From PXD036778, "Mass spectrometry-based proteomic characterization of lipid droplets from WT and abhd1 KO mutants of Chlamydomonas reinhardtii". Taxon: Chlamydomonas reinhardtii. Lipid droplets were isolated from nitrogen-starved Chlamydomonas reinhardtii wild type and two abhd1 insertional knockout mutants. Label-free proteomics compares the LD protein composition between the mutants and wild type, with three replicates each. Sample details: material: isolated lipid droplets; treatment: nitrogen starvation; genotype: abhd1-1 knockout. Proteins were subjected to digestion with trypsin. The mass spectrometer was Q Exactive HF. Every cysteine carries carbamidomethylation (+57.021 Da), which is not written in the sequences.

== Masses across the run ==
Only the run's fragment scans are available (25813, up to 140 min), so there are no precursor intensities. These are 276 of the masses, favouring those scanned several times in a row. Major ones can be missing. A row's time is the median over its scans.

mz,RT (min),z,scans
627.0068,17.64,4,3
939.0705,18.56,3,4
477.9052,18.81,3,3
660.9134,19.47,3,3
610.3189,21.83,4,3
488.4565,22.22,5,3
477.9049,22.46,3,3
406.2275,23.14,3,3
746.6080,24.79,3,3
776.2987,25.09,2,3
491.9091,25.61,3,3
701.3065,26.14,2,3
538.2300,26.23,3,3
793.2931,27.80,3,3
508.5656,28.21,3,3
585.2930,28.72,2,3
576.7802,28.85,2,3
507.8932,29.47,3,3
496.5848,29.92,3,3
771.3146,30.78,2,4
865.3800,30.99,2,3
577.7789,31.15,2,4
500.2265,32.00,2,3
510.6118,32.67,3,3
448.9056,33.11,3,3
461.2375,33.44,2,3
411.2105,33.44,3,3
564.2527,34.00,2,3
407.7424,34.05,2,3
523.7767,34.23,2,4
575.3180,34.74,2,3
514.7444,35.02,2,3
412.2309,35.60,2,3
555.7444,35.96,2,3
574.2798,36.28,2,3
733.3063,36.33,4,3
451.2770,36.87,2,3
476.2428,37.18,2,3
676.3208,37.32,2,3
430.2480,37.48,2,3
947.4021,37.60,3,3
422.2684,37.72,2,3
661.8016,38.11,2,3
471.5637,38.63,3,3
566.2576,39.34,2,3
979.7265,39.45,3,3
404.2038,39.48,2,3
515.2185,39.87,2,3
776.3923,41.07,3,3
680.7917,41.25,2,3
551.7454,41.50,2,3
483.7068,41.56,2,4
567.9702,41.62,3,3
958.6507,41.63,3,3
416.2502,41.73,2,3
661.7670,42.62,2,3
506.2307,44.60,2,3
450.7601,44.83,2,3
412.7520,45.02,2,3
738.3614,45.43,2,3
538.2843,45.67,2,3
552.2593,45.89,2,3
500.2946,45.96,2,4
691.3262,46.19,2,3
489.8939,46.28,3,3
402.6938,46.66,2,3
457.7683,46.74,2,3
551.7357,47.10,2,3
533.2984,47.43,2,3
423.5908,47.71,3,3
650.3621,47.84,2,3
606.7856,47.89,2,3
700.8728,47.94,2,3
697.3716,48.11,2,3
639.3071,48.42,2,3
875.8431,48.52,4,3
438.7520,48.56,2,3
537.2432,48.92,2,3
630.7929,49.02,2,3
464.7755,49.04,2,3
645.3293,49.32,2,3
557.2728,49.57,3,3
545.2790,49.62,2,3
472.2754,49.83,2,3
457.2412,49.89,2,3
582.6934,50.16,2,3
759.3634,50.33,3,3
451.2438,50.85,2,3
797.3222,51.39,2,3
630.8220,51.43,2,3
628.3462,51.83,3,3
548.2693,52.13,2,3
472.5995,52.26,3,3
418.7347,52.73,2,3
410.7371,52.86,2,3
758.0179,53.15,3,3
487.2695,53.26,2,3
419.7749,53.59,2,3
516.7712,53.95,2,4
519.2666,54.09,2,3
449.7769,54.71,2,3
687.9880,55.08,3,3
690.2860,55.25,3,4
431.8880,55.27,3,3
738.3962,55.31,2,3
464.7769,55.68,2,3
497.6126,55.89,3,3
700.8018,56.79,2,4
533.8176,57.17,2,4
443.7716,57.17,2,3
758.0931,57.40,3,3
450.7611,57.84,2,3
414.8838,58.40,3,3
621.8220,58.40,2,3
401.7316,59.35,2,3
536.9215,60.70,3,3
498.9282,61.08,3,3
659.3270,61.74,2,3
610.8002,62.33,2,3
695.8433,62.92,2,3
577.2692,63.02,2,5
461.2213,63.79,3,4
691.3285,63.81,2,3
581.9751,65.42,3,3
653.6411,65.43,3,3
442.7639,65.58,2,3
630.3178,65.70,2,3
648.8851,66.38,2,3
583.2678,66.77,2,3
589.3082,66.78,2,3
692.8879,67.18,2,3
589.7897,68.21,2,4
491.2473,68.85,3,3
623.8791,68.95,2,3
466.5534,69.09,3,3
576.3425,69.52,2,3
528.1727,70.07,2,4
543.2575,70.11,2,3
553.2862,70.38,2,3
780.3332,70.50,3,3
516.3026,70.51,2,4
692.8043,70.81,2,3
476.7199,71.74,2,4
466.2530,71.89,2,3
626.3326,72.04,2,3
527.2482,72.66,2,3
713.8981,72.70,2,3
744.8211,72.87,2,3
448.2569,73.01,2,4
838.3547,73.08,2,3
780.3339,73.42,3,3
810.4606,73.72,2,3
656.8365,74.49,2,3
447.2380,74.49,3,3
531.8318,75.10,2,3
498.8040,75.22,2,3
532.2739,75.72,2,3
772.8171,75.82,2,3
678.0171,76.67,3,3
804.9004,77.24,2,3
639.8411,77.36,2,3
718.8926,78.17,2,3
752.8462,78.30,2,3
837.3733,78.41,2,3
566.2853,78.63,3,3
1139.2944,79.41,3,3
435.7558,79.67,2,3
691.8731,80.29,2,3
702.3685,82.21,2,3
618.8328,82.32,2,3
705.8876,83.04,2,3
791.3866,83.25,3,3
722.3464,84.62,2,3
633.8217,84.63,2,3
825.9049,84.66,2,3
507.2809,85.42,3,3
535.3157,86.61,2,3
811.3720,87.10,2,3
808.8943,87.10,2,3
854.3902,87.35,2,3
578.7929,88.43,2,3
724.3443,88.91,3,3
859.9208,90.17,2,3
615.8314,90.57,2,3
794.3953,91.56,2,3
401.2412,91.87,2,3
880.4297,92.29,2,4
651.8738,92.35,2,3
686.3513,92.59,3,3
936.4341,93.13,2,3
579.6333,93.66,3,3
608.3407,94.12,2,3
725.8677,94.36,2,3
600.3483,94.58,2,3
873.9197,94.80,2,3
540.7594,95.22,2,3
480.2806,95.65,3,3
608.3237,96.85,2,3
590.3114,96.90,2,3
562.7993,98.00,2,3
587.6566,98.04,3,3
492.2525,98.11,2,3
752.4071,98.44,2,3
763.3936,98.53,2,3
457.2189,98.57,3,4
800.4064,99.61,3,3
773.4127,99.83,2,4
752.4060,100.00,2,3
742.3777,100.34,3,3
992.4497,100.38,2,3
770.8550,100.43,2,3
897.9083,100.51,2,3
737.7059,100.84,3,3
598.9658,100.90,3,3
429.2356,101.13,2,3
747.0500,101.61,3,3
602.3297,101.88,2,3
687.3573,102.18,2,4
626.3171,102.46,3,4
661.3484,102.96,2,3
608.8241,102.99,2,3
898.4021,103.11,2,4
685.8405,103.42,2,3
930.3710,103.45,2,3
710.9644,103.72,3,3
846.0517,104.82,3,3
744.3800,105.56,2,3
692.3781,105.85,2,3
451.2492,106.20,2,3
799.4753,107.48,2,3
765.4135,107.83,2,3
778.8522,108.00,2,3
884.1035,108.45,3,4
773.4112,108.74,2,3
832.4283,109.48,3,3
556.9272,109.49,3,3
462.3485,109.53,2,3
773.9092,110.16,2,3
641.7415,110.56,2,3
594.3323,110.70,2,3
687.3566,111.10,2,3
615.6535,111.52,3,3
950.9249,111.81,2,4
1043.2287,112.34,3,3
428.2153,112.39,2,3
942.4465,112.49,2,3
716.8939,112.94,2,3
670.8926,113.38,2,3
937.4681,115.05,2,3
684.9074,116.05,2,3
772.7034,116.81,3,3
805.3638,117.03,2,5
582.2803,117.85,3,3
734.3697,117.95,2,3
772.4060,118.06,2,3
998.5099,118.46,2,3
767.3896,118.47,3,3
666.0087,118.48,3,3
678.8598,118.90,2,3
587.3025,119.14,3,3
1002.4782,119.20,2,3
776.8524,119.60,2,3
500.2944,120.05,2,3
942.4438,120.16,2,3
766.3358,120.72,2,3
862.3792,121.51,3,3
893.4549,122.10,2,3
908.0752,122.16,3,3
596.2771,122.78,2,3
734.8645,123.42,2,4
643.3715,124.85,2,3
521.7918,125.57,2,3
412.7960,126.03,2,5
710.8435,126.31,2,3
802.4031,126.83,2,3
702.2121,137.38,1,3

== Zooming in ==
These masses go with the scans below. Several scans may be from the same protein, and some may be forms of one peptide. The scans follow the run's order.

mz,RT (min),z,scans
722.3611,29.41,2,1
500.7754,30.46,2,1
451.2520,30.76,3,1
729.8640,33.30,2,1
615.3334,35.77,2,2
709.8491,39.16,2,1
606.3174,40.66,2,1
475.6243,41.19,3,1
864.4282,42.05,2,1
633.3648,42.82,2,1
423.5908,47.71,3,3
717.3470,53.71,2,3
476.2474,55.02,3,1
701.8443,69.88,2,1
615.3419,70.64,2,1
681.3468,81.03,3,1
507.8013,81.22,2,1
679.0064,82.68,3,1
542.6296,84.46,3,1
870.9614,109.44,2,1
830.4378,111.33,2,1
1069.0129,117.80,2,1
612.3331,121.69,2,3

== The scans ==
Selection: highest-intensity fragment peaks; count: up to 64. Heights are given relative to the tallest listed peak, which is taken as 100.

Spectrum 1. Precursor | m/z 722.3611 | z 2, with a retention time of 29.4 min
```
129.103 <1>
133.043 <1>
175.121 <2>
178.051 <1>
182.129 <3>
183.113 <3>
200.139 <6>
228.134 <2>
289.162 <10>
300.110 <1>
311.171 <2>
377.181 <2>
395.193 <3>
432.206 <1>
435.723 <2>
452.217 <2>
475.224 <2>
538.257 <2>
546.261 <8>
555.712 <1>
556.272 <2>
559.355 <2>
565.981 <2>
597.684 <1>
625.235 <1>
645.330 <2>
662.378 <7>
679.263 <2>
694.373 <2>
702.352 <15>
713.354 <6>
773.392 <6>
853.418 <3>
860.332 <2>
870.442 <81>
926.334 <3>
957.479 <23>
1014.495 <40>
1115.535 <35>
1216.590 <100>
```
Proposed sequence: QVTTGSPAGVAADGGR
Match probability: 99%
Assigned peaks: y1 = 175.121, a2 = 200.139, b2 = 228.134, y3 = 289.162, b3-H2O = 311.171, y10²⁺ = 435.723, y5 = 475.224, y6 = 546.261, b6-H2O = 556.272, y7 = 645.330, y8 = 702.352, prec-H2O²⁺ = 713.354, y9 = 773.392, y10-NH3 = 853.418, y10 = 870.442, y11 = 957.479, y12 = 1014.495, y13 = 1115.535, y14 = 1216.590

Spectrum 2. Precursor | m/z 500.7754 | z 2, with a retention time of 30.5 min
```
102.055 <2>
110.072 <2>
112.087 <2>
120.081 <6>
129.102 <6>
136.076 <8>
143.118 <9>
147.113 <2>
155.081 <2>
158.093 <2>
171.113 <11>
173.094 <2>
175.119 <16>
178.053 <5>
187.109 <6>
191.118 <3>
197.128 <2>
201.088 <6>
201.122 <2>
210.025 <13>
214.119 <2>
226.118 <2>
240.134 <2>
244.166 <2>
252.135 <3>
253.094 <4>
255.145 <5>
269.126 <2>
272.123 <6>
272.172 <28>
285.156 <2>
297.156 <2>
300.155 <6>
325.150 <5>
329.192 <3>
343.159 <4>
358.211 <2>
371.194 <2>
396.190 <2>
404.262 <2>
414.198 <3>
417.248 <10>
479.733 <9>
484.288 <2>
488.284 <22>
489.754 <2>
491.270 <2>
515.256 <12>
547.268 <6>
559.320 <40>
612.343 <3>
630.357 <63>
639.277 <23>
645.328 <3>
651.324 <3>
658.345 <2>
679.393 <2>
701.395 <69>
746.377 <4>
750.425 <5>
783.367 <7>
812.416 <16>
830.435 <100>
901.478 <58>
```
Proposed sequence: VAEAAAAIER
Match probability: 99%
Assigned peaks: imm E = 102.055, imm R-NH3 = 112.087, a2 = 143.118, y1-NH3 = 158.093, b2 = 171.113, internal AE-CO = 173.094, y1 = 175.119, internal AE = 201.088, internal AAA = 214.119, internal AEA = 272.123, internal AAAA = 285.156, b3 = 300.155, internal AEAA = 343.159, b4 = 371.194, y3 = 417.248, y4 = 488.284, y5 = 559.320, y6-H2O = 612.343, y6 = 630.357, y7 = 701.395, y8 = 830.435, y9 = 901.478

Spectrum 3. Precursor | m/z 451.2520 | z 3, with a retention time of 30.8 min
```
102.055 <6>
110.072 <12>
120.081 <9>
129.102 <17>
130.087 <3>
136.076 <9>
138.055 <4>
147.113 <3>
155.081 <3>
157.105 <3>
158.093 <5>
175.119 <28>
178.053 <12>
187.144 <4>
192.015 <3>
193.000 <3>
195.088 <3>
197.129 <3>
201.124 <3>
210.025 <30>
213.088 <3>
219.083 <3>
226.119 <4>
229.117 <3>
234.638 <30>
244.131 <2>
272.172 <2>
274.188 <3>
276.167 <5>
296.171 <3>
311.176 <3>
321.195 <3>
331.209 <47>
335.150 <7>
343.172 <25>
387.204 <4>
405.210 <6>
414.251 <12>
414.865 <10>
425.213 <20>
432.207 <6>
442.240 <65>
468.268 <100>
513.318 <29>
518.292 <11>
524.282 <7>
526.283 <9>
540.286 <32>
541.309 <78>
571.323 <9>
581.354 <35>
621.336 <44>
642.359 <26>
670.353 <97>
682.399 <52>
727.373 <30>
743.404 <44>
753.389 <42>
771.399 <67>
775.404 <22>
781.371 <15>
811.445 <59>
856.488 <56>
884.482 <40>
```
Proposed sequence: RGEVVETLHGVR
Match probability: 99%
Assigned peaks: imm E = 102.055, imm H = 110.072, y1-NH3 = 158.093, y1 = 175.119, internal HG = 195.088, internal EV-CO = 201.124, internal EV = 229.117, y4²⁺ = 234.638, y2 = 274.188, y3 = 331.209, b3 = 343.172, b4-NH3 = 425.213, b4 = 442.240, y4 = 468.268, a5 = 513.318, b5-NH3 = 524.282, b5 = 541.309, y5 = 581.354, a6 = 642.359, b6 = 670.353, y6 = 682.399, a7 = 743.404, b7-H2O = 753.389, b7 = 771.399, y7 = 811.445, a8 = 856.488, b8 = 884.482

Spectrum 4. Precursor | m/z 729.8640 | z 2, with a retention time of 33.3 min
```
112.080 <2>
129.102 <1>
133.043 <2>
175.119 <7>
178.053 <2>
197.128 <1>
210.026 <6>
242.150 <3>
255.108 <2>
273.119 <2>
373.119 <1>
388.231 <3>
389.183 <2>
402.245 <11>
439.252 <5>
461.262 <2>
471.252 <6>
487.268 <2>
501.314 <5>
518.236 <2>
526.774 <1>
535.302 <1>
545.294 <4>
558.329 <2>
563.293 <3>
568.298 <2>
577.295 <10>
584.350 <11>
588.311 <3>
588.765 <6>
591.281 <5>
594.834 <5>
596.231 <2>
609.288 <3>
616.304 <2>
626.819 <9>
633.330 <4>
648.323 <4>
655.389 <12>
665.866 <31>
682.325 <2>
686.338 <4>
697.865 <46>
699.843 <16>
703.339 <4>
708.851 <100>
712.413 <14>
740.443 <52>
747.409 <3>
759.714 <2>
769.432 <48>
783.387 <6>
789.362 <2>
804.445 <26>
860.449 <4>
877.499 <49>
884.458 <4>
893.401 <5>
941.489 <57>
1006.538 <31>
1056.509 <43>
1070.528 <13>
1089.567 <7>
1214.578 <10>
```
Proposed sequence: AAVM(ox)EHGVM(ox)LAAAR
Match probability: 99%
Assigned peaks: y1 = 175.119, b3 = 242.150, y4 = 388.231, b4 = 389.183, y9-CH4SO²⁺ = 439.252, y9²⁺ = 471.252, y5 = 501.314, b5 = 518.236, y10-H2O²⁺ = 526.774, y11-CH4SO²⁺ = 577.295, y6-CH4SO = 584.350, y11²⁺ = 609.288, prec-CH4SO²⁺ = 697.865, y8-CH4SO = 740.443, y7 = 747.409, y8 = 804.445, y9-CH4SO = 877.499, y9 = 941.489, y10-CH4SO = 1006.538, y10 = 1070.528

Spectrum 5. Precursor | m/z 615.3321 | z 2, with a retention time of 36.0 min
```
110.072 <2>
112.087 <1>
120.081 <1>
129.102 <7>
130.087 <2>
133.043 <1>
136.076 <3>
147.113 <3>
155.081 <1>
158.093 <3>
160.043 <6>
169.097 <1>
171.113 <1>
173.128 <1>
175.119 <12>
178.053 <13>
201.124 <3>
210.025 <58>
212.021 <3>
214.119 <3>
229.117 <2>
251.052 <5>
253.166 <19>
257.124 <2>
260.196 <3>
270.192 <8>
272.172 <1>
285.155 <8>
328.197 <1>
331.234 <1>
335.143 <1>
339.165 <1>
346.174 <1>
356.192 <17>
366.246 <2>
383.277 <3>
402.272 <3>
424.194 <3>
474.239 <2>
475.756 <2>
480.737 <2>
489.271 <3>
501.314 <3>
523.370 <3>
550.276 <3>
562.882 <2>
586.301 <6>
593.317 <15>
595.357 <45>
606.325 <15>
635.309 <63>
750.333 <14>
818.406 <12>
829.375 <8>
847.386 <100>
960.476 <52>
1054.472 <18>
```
Proposed sequence: LRLPDGTNTSR
Match probability: 99%
Assigned peaks: imm R-NH3 = 112.087, y1-NH3 = 158.093, y1 = 175.119, b2-NH3 = 253.166, b2 = 270.192, y3-NH3 = 346.174, b3-NH3 = 366.246, b3 = 383.277, y8²⁺ = 424.194, b9-H2O²⁺ = 475.756, y9²⁺ = 480.737, y10-NH3²⁺ = 550.276, b5 = 595.357, prec-H2O²⁺ = 606.325, y6 = 635.309, y7 = 750.333, y8-H2O = 829.375, y8 = 847.386, y9 = 960.476

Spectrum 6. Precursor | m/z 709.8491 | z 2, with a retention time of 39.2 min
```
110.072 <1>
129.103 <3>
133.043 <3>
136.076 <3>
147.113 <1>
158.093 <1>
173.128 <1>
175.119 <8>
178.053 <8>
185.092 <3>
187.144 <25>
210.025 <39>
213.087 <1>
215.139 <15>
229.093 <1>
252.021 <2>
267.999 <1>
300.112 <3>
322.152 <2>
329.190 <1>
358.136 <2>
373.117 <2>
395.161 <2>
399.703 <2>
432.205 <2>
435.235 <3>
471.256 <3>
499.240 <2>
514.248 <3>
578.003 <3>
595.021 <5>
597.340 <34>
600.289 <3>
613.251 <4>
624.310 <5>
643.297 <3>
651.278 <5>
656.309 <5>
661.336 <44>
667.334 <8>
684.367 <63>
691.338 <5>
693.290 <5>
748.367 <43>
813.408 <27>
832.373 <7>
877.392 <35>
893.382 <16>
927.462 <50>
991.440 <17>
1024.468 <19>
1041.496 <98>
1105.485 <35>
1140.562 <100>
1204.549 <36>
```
Proposed sequence: TIVNNESPEIM(ox)R
Match probability: 99%
Assigned peaks: y1-NH3 = 158.093, y1 = 175.119, a2 = 187.144, b2 = 215.139, y2 = 322.152, internal NNE = 358.136, y3 = 435.235, y5 = 661.336, y6-CH4SO = 684.367, y6 = 748.367, y7-CH4SO = 813.408, y7 = 877.392, y8 = 991.440, y9 = 1105.485, y10-CH4SO = 1140.562, y10 = 1204.549

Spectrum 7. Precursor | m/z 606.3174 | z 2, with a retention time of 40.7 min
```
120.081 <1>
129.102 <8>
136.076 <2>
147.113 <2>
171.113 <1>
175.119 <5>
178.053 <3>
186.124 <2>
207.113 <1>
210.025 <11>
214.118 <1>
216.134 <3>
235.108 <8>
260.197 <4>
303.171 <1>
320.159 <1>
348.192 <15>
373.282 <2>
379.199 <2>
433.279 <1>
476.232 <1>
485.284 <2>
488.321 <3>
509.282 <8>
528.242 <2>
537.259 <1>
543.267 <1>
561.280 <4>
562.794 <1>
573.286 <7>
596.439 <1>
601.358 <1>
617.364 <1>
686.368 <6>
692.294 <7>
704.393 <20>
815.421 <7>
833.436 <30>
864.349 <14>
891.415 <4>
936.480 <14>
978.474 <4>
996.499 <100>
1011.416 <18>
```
Proposed sequence: SKYESELSLR
Match probability: 99%
Assigned peaks: imm Y = 136.076, y1 = 175.119, b2 = 216.134, b3 = 379.199, y4 = 488.321, y9²⁺ = 562.794, y5 = 617.364, y6 = 704.393, y7-H2O = 815.421, y7 = 833.436, y8 = 996.499

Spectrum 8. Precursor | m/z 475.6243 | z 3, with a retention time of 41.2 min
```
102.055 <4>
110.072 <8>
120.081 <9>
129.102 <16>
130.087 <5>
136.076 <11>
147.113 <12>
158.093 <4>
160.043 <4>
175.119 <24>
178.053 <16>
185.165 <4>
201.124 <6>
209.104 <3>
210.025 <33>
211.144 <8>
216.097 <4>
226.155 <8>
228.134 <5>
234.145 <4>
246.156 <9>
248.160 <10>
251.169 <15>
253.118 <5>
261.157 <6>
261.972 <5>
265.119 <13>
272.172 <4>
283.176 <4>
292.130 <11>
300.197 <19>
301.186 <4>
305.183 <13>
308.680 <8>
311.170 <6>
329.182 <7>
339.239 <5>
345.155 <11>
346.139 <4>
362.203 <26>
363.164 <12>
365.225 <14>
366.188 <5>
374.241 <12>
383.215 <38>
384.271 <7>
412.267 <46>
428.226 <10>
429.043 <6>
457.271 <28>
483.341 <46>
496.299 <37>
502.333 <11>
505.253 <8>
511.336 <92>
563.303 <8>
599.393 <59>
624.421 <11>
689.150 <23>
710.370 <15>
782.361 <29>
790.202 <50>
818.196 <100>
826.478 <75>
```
Proposed sequence: RLAAVISDPKLNK
Match probability: 99%
Assigned peaks: y1-H2O = 129.102, y1-NH3 = 130.087, y1 = 147.113, y2 = 261.157, y5²⁺ = 300.197, internal PKL = 339.239, y3 = 374.241, a4 = 384.271, b4 = 412.267, a5 = 483.341, y4 = 502.333, b5 = 511.336, y5 = 599.393, b6 = 624.421, b8 = 826.478

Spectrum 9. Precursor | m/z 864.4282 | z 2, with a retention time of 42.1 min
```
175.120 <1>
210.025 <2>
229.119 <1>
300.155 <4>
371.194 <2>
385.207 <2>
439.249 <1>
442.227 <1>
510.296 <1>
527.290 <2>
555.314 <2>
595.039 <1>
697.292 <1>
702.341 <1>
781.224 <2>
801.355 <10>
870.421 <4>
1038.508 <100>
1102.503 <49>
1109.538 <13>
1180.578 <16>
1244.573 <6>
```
Proposed sequence: VEALAAAPAGGGGGGVGGGM(ox)R
Match probability: 90%
Assigned peaks: y1 = 175.120, b2 = 229.119, b3 = 300.155, internal EALA = 385.207, b6 = 555.314, y12-CH4SO = 870.421, y14-CH4SO = 1038.508, y14 = 1102.503, y15-CH4SO = 1109.538, y16-CH4SO = 1180.578, y16 = 1244.573

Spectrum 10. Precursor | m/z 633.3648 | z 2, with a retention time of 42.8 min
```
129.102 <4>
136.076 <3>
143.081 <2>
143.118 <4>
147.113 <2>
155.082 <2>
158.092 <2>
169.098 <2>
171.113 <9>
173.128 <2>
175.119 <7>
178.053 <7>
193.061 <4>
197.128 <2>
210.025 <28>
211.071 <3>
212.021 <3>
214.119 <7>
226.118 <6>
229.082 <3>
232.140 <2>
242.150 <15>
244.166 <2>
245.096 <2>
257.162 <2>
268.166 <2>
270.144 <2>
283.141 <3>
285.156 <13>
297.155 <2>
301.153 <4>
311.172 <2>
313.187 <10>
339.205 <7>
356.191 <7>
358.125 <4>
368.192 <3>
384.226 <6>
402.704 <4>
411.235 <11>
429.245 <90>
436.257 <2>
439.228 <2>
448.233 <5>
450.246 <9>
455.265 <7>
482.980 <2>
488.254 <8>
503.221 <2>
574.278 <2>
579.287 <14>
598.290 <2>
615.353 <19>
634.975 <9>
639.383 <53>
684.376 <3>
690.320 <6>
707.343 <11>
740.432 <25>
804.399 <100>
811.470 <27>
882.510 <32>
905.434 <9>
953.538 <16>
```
Proposed sequence: AVAAAAATPLPGAGK
Match probability: 99%
Assigned peaks: y1-H2O = 129.102, internal AA = 143.081, a2 = 143.118, y1 = 147.113, internal PG = 155.082, b2 = 171.113, internal AAA = 214.119, internal PGA = 226.118, b3 = 242.150, y3-H2O = 257.162, internal LPG = 268.166, internal ATP = 270.144, internal PGAG = 283.141, internal AAAA = 285.156, b4 = 313.187, internal LPGA = 339.205, b5 = 384.226, y5 = 429.245, internal PLPGA = 436.257, b6 = 455.265, y7 = 639.383, y8 = 740.432, y9 = 811.470, y10 = 882.510, y11 = 953.538

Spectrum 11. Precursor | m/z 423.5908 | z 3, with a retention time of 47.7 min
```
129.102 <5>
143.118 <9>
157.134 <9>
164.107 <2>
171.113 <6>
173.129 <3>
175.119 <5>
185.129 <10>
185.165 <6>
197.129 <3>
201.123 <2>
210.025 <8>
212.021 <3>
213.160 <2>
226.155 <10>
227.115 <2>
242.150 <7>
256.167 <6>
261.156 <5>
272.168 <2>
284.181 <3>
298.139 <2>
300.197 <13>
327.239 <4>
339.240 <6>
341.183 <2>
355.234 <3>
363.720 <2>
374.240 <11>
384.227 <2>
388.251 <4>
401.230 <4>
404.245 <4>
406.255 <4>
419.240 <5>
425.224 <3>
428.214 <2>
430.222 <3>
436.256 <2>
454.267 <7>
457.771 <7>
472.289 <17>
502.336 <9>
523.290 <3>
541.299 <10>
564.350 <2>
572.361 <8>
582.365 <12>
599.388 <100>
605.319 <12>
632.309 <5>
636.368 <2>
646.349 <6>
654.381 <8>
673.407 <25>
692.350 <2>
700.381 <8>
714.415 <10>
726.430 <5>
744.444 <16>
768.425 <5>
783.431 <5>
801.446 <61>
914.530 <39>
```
Against scan 8, this peptide measures about 156.10 Da lighter. Shared peaks include that scan's y2, y3, y4, y5 and y5²⁺. Moved by the same mass: scan 8's b4 to 256.167 (b3 here), b5 to 355.234 (b4 here).
Proposed sequence: LAAVISDPKLNK
Match probability: 99%
Assigned peaks: y1-H2O = 129.102, internal AV-CO = 143.118, a2 = 157.134, internal AV = 171.113, internal IS-CO = 173.129, b2 = 185.129, internal VI-CO = 185.165, internal IS = 201.123, internal VI = 213.160, internal PK = 226.155, internal AAV = 242.150, b3 = 256.167, y2 = 261.156, y5²⁺ = 300.197, a4 = 327.239, internal PKL = 339.240, internal DPK = 341.183, b4 = 355.234, y3 = 374.240, y7²⁺ = 401.230, internal SDPK = 428.214, internal DPKL = 454.267, y8²⁺ = 457.771, y4 = 502.336, y5-NH3 = 582.365, y5 = 599.388, y6 = 714.415, y7-H2O = 783.431, y7 = 801.446, y8 = 914.530

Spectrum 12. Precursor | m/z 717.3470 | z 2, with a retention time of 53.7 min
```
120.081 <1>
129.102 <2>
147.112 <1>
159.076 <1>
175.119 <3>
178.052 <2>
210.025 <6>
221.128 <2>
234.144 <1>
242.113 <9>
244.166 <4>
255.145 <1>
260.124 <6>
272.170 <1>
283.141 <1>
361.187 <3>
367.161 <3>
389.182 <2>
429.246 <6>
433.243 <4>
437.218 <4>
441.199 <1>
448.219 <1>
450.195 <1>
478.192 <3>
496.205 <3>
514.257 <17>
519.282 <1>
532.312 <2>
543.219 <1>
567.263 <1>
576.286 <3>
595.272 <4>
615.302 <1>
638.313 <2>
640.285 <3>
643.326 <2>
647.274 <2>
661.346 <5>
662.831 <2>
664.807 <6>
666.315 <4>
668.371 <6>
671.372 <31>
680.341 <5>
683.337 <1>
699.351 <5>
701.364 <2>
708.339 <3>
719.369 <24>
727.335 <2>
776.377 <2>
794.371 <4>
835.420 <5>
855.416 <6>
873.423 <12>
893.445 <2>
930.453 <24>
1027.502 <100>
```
Proposed sequence: SATFPGPDEVAQSK
Match probability: 99%
Assigned peaks: imm F = 120.081, y1-H2O = 129.102, y1 = 147.112, b2 = 159.076, y2 = 234.144, b3-H2O = 242.113, b3 = 260.124, internal PGPD = 367.161, b4-H2O = 389.182, y4 = 433.243, y8²⁺ = 437.218, internal PDEV = 441.199, internal PGPDE = 496.205, y10²⁺ = 514.257, y5 = 532.312, internal PGPDEV = 595.272, y12²⁺ = 638.313, y6 = 661.346, prec-H2O²⁺ = 708.339, y7 = 776.377, y8-H2O = 855.416, y8 = 873.423, y9 = 930.453, y10 = 1027.502

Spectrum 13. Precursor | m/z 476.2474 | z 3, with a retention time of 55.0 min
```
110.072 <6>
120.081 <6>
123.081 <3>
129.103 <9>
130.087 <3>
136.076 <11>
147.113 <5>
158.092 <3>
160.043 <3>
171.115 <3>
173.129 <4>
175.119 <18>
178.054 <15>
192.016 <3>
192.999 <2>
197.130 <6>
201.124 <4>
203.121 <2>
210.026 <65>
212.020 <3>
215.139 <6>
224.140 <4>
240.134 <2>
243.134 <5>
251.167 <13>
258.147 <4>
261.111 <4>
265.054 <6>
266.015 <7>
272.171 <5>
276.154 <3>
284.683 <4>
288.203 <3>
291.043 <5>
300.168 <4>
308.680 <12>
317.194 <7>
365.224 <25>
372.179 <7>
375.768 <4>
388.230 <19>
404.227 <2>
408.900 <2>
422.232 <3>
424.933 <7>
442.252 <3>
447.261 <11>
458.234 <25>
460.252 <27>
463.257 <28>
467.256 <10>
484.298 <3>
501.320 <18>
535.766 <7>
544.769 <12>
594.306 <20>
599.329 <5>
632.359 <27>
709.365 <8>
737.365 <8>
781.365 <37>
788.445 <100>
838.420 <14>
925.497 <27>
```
Compared with scan 4, this peptide measures about 31.99 Da lighter. Recurring here: that scan's y1, y4 and y5.
Proposed sequence: AAVMEHGVMLAAAR
Match probability: 99%
Assigned peaks: imm H = 110.072, y1-NH3 = 158.092, y1 = 175.119, b3-H2O = 224.140, y3-NH3 = 300.168, y3 = 317.194, y4 = 388.230, y9²⁺ = 463.257, y5 = 501.320, y6 = 632.359, y8 = 788.445, y9 = 925.497

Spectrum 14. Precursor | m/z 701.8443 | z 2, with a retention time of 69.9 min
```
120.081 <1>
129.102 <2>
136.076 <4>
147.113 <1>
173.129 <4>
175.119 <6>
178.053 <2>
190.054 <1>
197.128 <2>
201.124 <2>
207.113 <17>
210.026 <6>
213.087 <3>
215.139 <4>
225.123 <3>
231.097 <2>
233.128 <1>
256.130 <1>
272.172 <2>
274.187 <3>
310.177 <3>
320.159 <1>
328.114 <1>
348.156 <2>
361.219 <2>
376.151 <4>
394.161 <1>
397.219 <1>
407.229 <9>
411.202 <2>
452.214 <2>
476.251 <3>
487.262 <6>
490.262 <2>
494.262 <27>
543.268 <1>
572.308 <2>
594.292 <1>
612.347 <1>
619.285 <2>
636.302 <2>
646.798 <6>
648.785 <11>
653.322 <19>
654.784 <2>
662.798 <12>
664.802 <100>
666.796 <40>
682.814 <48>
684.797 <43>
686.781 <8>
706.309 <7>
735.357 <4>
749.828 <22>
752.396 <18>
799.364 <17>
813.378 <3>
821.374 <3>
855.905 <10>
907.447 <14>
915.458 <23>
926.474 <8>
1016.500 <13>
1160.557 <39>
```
Proposed sequence: ELGSTYVYESVR
Match probability: 99%
Assigned peaks: imm Y = 136.076, y1 = 175.119, a2 = 215.139, b2-H2O = 225.123, y2 = 274.187, y3 = 361.219, y4 = 490.262, y9-H2O²⁺ = 543.268, y5-NH3 = 636.302, y5 = 653.322, y6 = 752.396, y7 = 915.458, y8 = 1016.500, y10 = 1160.557

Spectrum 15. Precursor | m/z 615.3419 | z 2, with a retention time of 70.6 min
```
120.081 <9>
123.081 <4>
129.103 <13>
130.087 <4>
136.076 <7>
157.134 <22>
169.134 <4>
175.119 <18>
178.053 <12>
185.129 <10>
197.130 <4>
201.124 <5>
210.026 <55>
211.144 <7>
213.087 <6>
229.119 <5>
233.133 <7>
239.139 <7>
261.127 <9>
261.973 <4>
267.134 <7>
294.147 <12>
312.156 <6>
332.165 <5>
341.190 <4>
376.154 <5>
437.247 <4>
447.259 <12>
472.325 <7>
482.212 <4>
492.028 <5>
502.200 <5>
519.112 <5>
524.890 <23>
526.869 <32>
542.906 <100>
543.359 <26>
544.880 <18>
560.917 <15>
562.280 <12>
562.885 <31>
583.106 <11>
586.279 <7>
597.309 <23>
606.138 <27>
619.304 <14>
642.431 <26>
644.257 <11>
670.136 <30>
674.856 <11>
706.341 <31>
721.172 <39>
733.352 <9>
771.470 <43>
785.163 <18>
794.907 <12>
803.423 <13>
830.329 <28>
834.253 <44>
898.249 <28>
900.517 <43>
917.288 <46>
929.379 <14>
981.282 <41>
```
Proposed sequence: ETVEEVAVVVR
Match probability: 99%
Assigned peaks: y1 = 175.119, b2-H2O = 213.087, b3-H2O = 312.156, y4 = 472.325, y5 = 543.359, y6 = 642.431, y7 = 771.470, y8 = 900.517

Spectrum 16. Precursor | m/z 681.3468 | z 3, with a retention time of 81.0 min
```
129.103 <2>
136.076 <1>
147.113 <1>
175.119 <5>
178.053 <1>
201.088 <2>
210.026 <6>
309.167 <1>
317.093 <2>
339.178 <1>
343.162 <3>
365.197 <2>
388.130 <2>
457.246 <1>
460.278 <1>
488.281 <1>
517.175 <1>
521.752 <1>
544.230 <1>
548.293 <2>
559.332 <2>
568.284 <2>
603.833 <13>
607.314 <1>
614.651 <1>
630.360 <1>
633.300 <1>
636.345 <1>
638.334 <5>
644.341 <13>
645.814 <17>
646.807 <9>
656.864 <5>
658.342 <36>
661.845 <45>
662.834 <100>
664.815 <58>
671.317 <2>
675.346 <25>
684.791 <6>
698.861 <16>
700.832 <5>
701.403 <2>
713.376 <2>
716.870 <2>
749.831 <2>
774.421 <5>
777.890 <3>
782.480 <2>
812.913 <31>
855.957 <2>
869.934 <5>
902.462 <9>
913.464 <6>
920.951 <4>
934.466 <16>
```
Relative to scan 2, this peptide measures about 1041.48 Da heavier. The peaks in common include that scan's y1, y4, y6 and y7.
Proposed sequence: EAAEAEERRVAEAAAAIER
Match probability: 90%
Assigned peaks: y1 = 175.119, b2 = 201.088, y4 = 488.281, b9²⁺ = 521.752, y6 = 630.360, y18³⁺ = 638.334, y12²⁺ = 656.864, b12²⁺ = 671.317, prec-H2O³⁺ = 675.346, y7 = 701.403, b15²⁺ = 777.890, y15-NH3²⁺ = 812.913, b17²⁺ = 869.934, b18²⁺ = 934.466

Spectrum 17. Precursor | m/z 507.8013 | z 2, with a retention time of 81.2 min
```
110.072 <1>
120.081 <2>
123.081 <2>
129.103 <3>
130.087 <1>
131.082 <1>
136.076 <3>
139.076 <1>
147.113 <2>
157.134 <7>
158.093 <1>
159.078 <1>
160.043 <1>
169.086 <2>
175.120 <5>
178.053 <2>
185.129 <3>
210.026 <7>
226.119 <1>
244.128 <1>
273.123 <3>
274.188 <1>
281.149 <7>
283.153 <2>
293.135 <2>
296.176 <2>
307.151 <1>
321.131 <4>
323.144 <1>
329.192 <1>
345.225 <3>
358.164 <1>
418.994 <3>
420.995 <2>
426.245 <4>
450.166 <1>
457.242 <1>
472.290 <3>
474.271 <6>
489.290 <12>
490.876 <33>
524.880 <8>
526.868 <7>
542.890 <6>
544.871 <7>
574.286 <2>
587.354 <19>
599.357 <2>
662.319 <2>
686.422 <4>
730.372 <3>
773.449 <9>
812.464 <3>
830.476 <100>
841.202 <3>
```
Proposed sequence: ALGSVLEAVR
Match probability: 99%
Assigned peaks: a2 = 157.134, y1-NH3 = 158.093, y1 = 175.120, b2 = 185.129, internal GSV-H2O = 226.119, internal GSV = 244.128, y2 = 274.188, y3 = 345.225, y4-NH3 = 457.242, y9²⁺ = 472.290, y4 = 474.271, y5 = 587.354, y6 = 686.422, y7 = 773.449, y8-H2O = 812.464, y8 = 830.476

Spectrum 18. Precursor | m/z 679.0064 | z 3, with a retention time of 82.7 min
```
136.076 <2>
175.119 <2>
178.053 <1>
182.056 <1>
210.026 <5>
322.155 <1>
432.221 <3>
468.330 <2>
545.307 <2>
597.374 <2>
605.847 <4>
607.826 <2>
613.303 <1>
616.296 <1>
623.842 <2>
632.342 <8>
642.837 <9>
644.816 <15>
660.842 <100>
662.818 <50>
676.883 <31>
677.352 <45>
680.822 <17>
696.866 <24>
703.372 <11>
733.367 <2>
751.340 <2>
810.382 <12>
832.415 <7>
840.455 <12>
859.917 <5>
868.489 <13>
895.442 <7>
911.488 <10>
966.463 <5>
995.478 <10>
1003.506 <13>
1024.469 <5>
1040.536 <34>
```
Proposed sequence: RLVVEQDAEYEASLAADR
Match probability: 99%
Assigned peaks: imm Y = 136.076, y1 = 175.119, y4 = 432.221, b4 = 468.330, y5 = 545.307, b5 = 597.374, y6 = 632.342, y7 = 703.372, y8 = 832.415, b7 = 840.455, b8 = 911.488, y9 = 995.478, b9 = 1040.536

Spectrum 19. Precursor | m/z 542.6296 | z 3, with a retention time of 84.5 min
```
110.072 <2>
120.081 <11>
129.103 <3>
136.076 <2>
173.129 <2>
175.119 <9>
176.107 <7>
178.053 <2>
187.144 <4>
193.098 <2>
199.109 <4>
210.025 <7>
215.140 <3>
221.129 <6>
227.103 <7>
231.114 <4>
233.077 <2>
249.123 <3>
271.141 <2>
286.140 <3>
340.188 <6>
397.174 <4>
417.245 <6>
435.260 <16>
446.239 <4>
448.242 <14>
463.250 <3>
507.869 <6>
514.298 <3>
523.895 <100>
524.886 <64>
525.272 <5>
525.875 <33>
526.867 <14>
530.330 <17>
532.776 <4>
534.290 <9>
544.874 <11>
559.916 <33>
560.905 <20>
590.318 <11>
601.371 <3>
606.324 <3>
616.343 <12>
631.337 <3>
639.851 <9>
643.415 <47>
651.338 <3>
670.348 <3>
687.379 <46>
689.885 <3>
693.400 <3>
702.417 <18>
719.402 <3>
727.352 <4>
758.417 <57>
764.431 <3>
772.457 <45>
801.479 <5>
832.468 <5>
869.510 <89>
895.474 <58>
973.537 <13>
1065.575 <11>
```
Proposed sequence: FTVVNGLHAAAVVGDR
Match probability: 99%
Assigned peaks: imm H = 110.072, imm F = 120.081, y1 = 175.119, a2 = 221.129, b2-H2O = 231.114, b2 = 249.123, internal VNG = 271.141, y4 = 446.239, y9²⁺ = 448.242, b11-NH3²⁺ = 532.776, y12²⁺ = 590.318, y6 = 616.343, y13-NH3²⁺ = 631.337, y13²⁺ = 639.851, y7-NH3 = 670.348, y7 = 687.379, y8 = 758.417, y9 = 895.474, y11 = 1065.575
Another precursor seems to contribute: ITPELIIER [z=2] - b2 = 215.140, y3 = 417.245, y4 = 530.330, y5 = 643.415, y6 = 772.457, y7 = 869.510

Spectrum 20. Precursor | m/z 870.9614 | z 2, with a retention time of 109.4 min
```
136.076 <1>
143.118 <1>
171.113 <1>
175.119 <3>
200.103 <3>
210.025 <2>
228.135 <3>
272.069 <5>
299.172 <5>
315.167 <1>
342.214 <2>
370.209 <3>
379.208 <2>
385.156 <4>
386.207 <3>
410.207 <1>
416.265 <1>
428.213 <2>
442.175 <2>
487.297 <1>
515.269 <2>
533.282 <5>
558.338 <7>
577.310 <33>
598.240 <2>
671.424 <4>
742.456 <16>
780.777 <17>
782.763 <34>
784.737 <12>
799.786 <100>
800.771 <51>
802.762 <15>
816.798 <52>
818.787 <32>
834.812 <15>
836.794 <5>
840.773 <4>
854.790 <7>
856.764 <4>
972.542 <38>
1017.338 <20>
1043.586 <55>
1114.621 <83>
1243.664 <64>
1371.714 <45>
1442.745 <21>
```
Proposed sequence: AVGAAQEAATEAIAAAAVR
Match probability: 99%
Assigned peaks: a2 = 143.118, b2 = 171.113, y1 = 175.119, internal AQ = 200.103, b3 = 228.135, b4 = 299.172, a5 = 342.214, b5 = 370.209, y4 = 416.265, y5 = 487.297, y6 = 558.338, y7 = 671.424, y8 = 742.456, y10 = 972.542, y11 = 1043.586, y12 = 1114.621, y13 = 1243.664, y14 = 1371.714

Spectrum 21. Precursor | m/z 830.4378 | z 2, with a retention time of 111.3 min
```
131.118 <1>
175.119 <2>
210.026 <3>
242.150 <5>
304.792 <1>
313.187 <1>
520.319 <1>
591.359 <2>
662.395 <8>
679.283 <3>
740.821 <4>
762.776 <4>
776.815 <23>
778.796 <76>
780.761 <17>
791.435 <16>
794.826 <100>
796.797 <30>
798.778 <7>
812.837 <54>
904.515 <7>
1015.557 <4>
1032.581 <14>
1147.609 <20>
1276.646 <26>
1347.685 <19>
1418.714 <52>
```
Proposed sequence: LQAAEDQLEAAFVVR
Match probability: 99%
Assigned peaks: y1 = 175.119, b2 = 242.150, b3 = 313.187, y4 = 520.319, y5 = 591.359, y6 = 662.395, y7 = 791.435, y8 = 904.515, y9-NH3 = 1015.557, y9 = 1032.581, y10 = 1147.609, y11 = 1276.646, y12 = 1347.685, y13 = 1418.714

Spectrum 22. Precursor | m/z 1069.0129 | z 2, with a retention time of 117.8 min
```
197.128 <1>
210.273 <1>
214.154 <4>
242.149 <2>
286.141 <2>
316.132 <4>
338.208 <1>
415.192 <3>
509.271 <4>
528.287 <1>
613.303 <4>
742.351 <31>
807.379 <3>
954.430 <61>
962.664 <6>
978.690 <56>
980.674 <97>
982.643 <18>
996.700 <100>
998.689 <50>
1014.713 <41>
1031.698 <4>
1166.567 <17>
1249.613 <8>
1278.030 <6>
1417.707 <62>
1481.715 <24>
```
Proposed sequence: QILGDEPAM(ox)VLPDERQFY
Match probability: 90%
Assigned peaks: a2 = 214.154, b2 = 242.149, internal LGD = 286.141, internal PAM(ox) = 316.132, b3-NH3 = 338.208, b5-H2O = 509.271, internal PAM(ox)VL = 528.287, y4 = 613.303, y5 = 742.351, b8-NH3 = 807.379, y7 = 954.430, y9 = 1166.567, y10-CH4SO = 1249.613, y12-CH4SO = 1417.707, y12 = 1481.715

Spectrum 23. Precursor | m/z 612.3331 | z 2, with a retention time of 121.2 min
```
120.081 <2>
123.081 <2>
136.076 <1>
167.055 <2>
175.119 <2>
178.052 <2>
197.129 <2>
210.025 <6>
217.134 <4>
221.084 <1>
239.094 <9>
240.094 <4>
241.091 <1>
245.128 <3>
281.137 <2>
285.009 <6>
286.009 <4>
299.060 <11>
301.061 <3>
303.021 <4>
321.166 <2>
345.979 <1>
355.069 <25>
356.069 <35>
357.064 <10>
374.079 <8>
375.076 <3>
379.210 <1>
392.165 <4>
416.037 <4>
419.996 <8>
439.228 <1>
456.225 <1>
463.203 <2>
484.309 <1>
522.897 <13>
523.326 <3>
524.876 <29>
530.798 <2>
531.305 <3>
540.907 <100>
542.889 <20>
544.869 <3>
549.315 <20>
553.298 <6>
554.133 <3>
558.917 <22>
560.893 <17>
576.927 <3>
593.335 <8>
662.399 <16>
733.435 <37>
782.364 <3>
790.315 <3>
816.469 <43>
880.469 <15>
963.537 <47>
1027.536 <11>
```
Proposed sequence: VPFM(ox)ALGLGFR
Match probability: 99%
Assigned peaks: imm F = 120.081, y1 = 175.119, b2 = 197.129, y3 = 379.210, y5 = 549.315, y6 = 662.399, y7 = 733.435, y8-CH4SO = 816.469, y8 = 880.469, y9-CH4SO = 963.537, y9 = 1027.536

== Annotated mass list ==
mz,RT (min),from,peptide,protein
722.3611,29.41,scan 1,QVTTGSPAGVAADGGR,Uncharacterized protein (A0A2K3DSE3)
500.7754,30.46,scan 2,VAEAAAAIER,UBX domain-containing protein (A0A2K3DZI1)
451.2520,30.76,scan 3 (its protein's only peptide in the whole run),RGEVVETLHGVR,Prolyl endopeptidase (A0A2K3D6V6) (rests on one peptide)
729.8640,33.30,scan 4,AAVM(ox)EHGVM(ox)LAAAR,UBX domain-containing protein (A0A2K3DZI1)
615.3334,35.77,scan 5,LRLPDGTNTSR,UBX domain-containing protein (A0A2K3DZI1)
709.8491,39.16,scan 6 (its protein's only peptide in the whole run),TIVNNESPEIM(ox)R,Uncharacterized protein (A8J7L6) (rests on one peptide)
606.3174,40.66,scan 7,SKYESELSLR,-
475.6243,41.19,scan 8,RLAAVISDPKLNK,PORA
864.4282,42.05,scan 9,VEALAAAPAGGGGGGVGGGM(ox)R,Uncharacterized protein (A0A2K3DL96)
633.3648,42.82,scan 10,AVAAAAATPLPGAGK,Uncharacterized protein (A0A2K3DL96)
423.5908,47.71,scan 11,LAAVISDPKLNK,PORA
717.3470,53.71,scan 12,SATFPGPDEVAQSK,Uncharacterized protein (A8IR86)
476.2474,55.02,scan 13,AAVMEHGVMLAAAR,UBX domain-containing protein (A0A2K3DZI1)
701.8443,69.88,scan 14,ELGSTYVYESVR,Uncharacterized protein (A0A2K3DL96)
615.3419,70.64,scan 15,ETVEEVAVVVR,Uncharacterized protein (A0A2K3DSE3)
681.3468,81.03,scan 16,EAAEAEERRVAEAAAAIER,UBX domain-containing protein (A0A2K3DZI1)
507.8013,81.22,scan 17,ALGSVLEAVR,Uncharacterized protein (A0A2K3DSE3)
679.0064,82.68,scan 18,RLVVEQDAEYEASLAADR,UBX domain-containing protein (A0A2K3DZI1)
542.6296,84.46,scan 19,FTVVNGLHAAAVVGDR,UBX domain-containing protein (A0A2K3DZI1)
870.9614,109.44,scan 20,AVGAAQEAATEAIAAAAVR,Uncharacterized protein (A0A2K3DSE3)
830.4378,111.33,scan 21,LQAAEDQLEAAFVVR,Uncharacterized protein (A0A2K3DSE3)
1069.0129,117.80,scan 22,QILGDEPAM(ox)VLPDERQFY,Mitochondrial NADH:ubiquinone oxidoreductase 13 kDa subunit (Q6QIV9)
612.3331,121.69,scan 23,VPFM(ox)ALGLGFR,UBX domain-containing protein (A0A2K3DZI1)

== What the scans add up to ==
- Scans 1, 15, 17, 20 and 21: 5 peptides of Uncharacterized protein (CHLRE_05g242858v5, A0A2K3DSE3). These scans cover residues 196-211, 1416-1430, 1621-1631, 1756-1774 and 2089-2098 of its 2475 residues.
- Scans 2, 4, 5, 13, 16, 18, 19 and 23: 7 peptides of UBX domain-containing protein (CHLRE_03g200100v5, A0A2K3DZI1). These scans cover residues 133-143, 147-162, 330-343, 354-371, 400-418 and 443-453 of its 517 residues.
- Scans 8 and 11: 2 peptides of Protochlorophyllide reductase, chloroplastic (PORA, Q39617). These scans cover residues 342-354 of its 397 residues.
- Scans 9, 10 and 14: 3 peptides of Uncharacterized protein (CHLRE_07g349850v5, A0A2K3DL96). These scans cover residues 249-263, 371-391 and 418-429 of its 738 residues.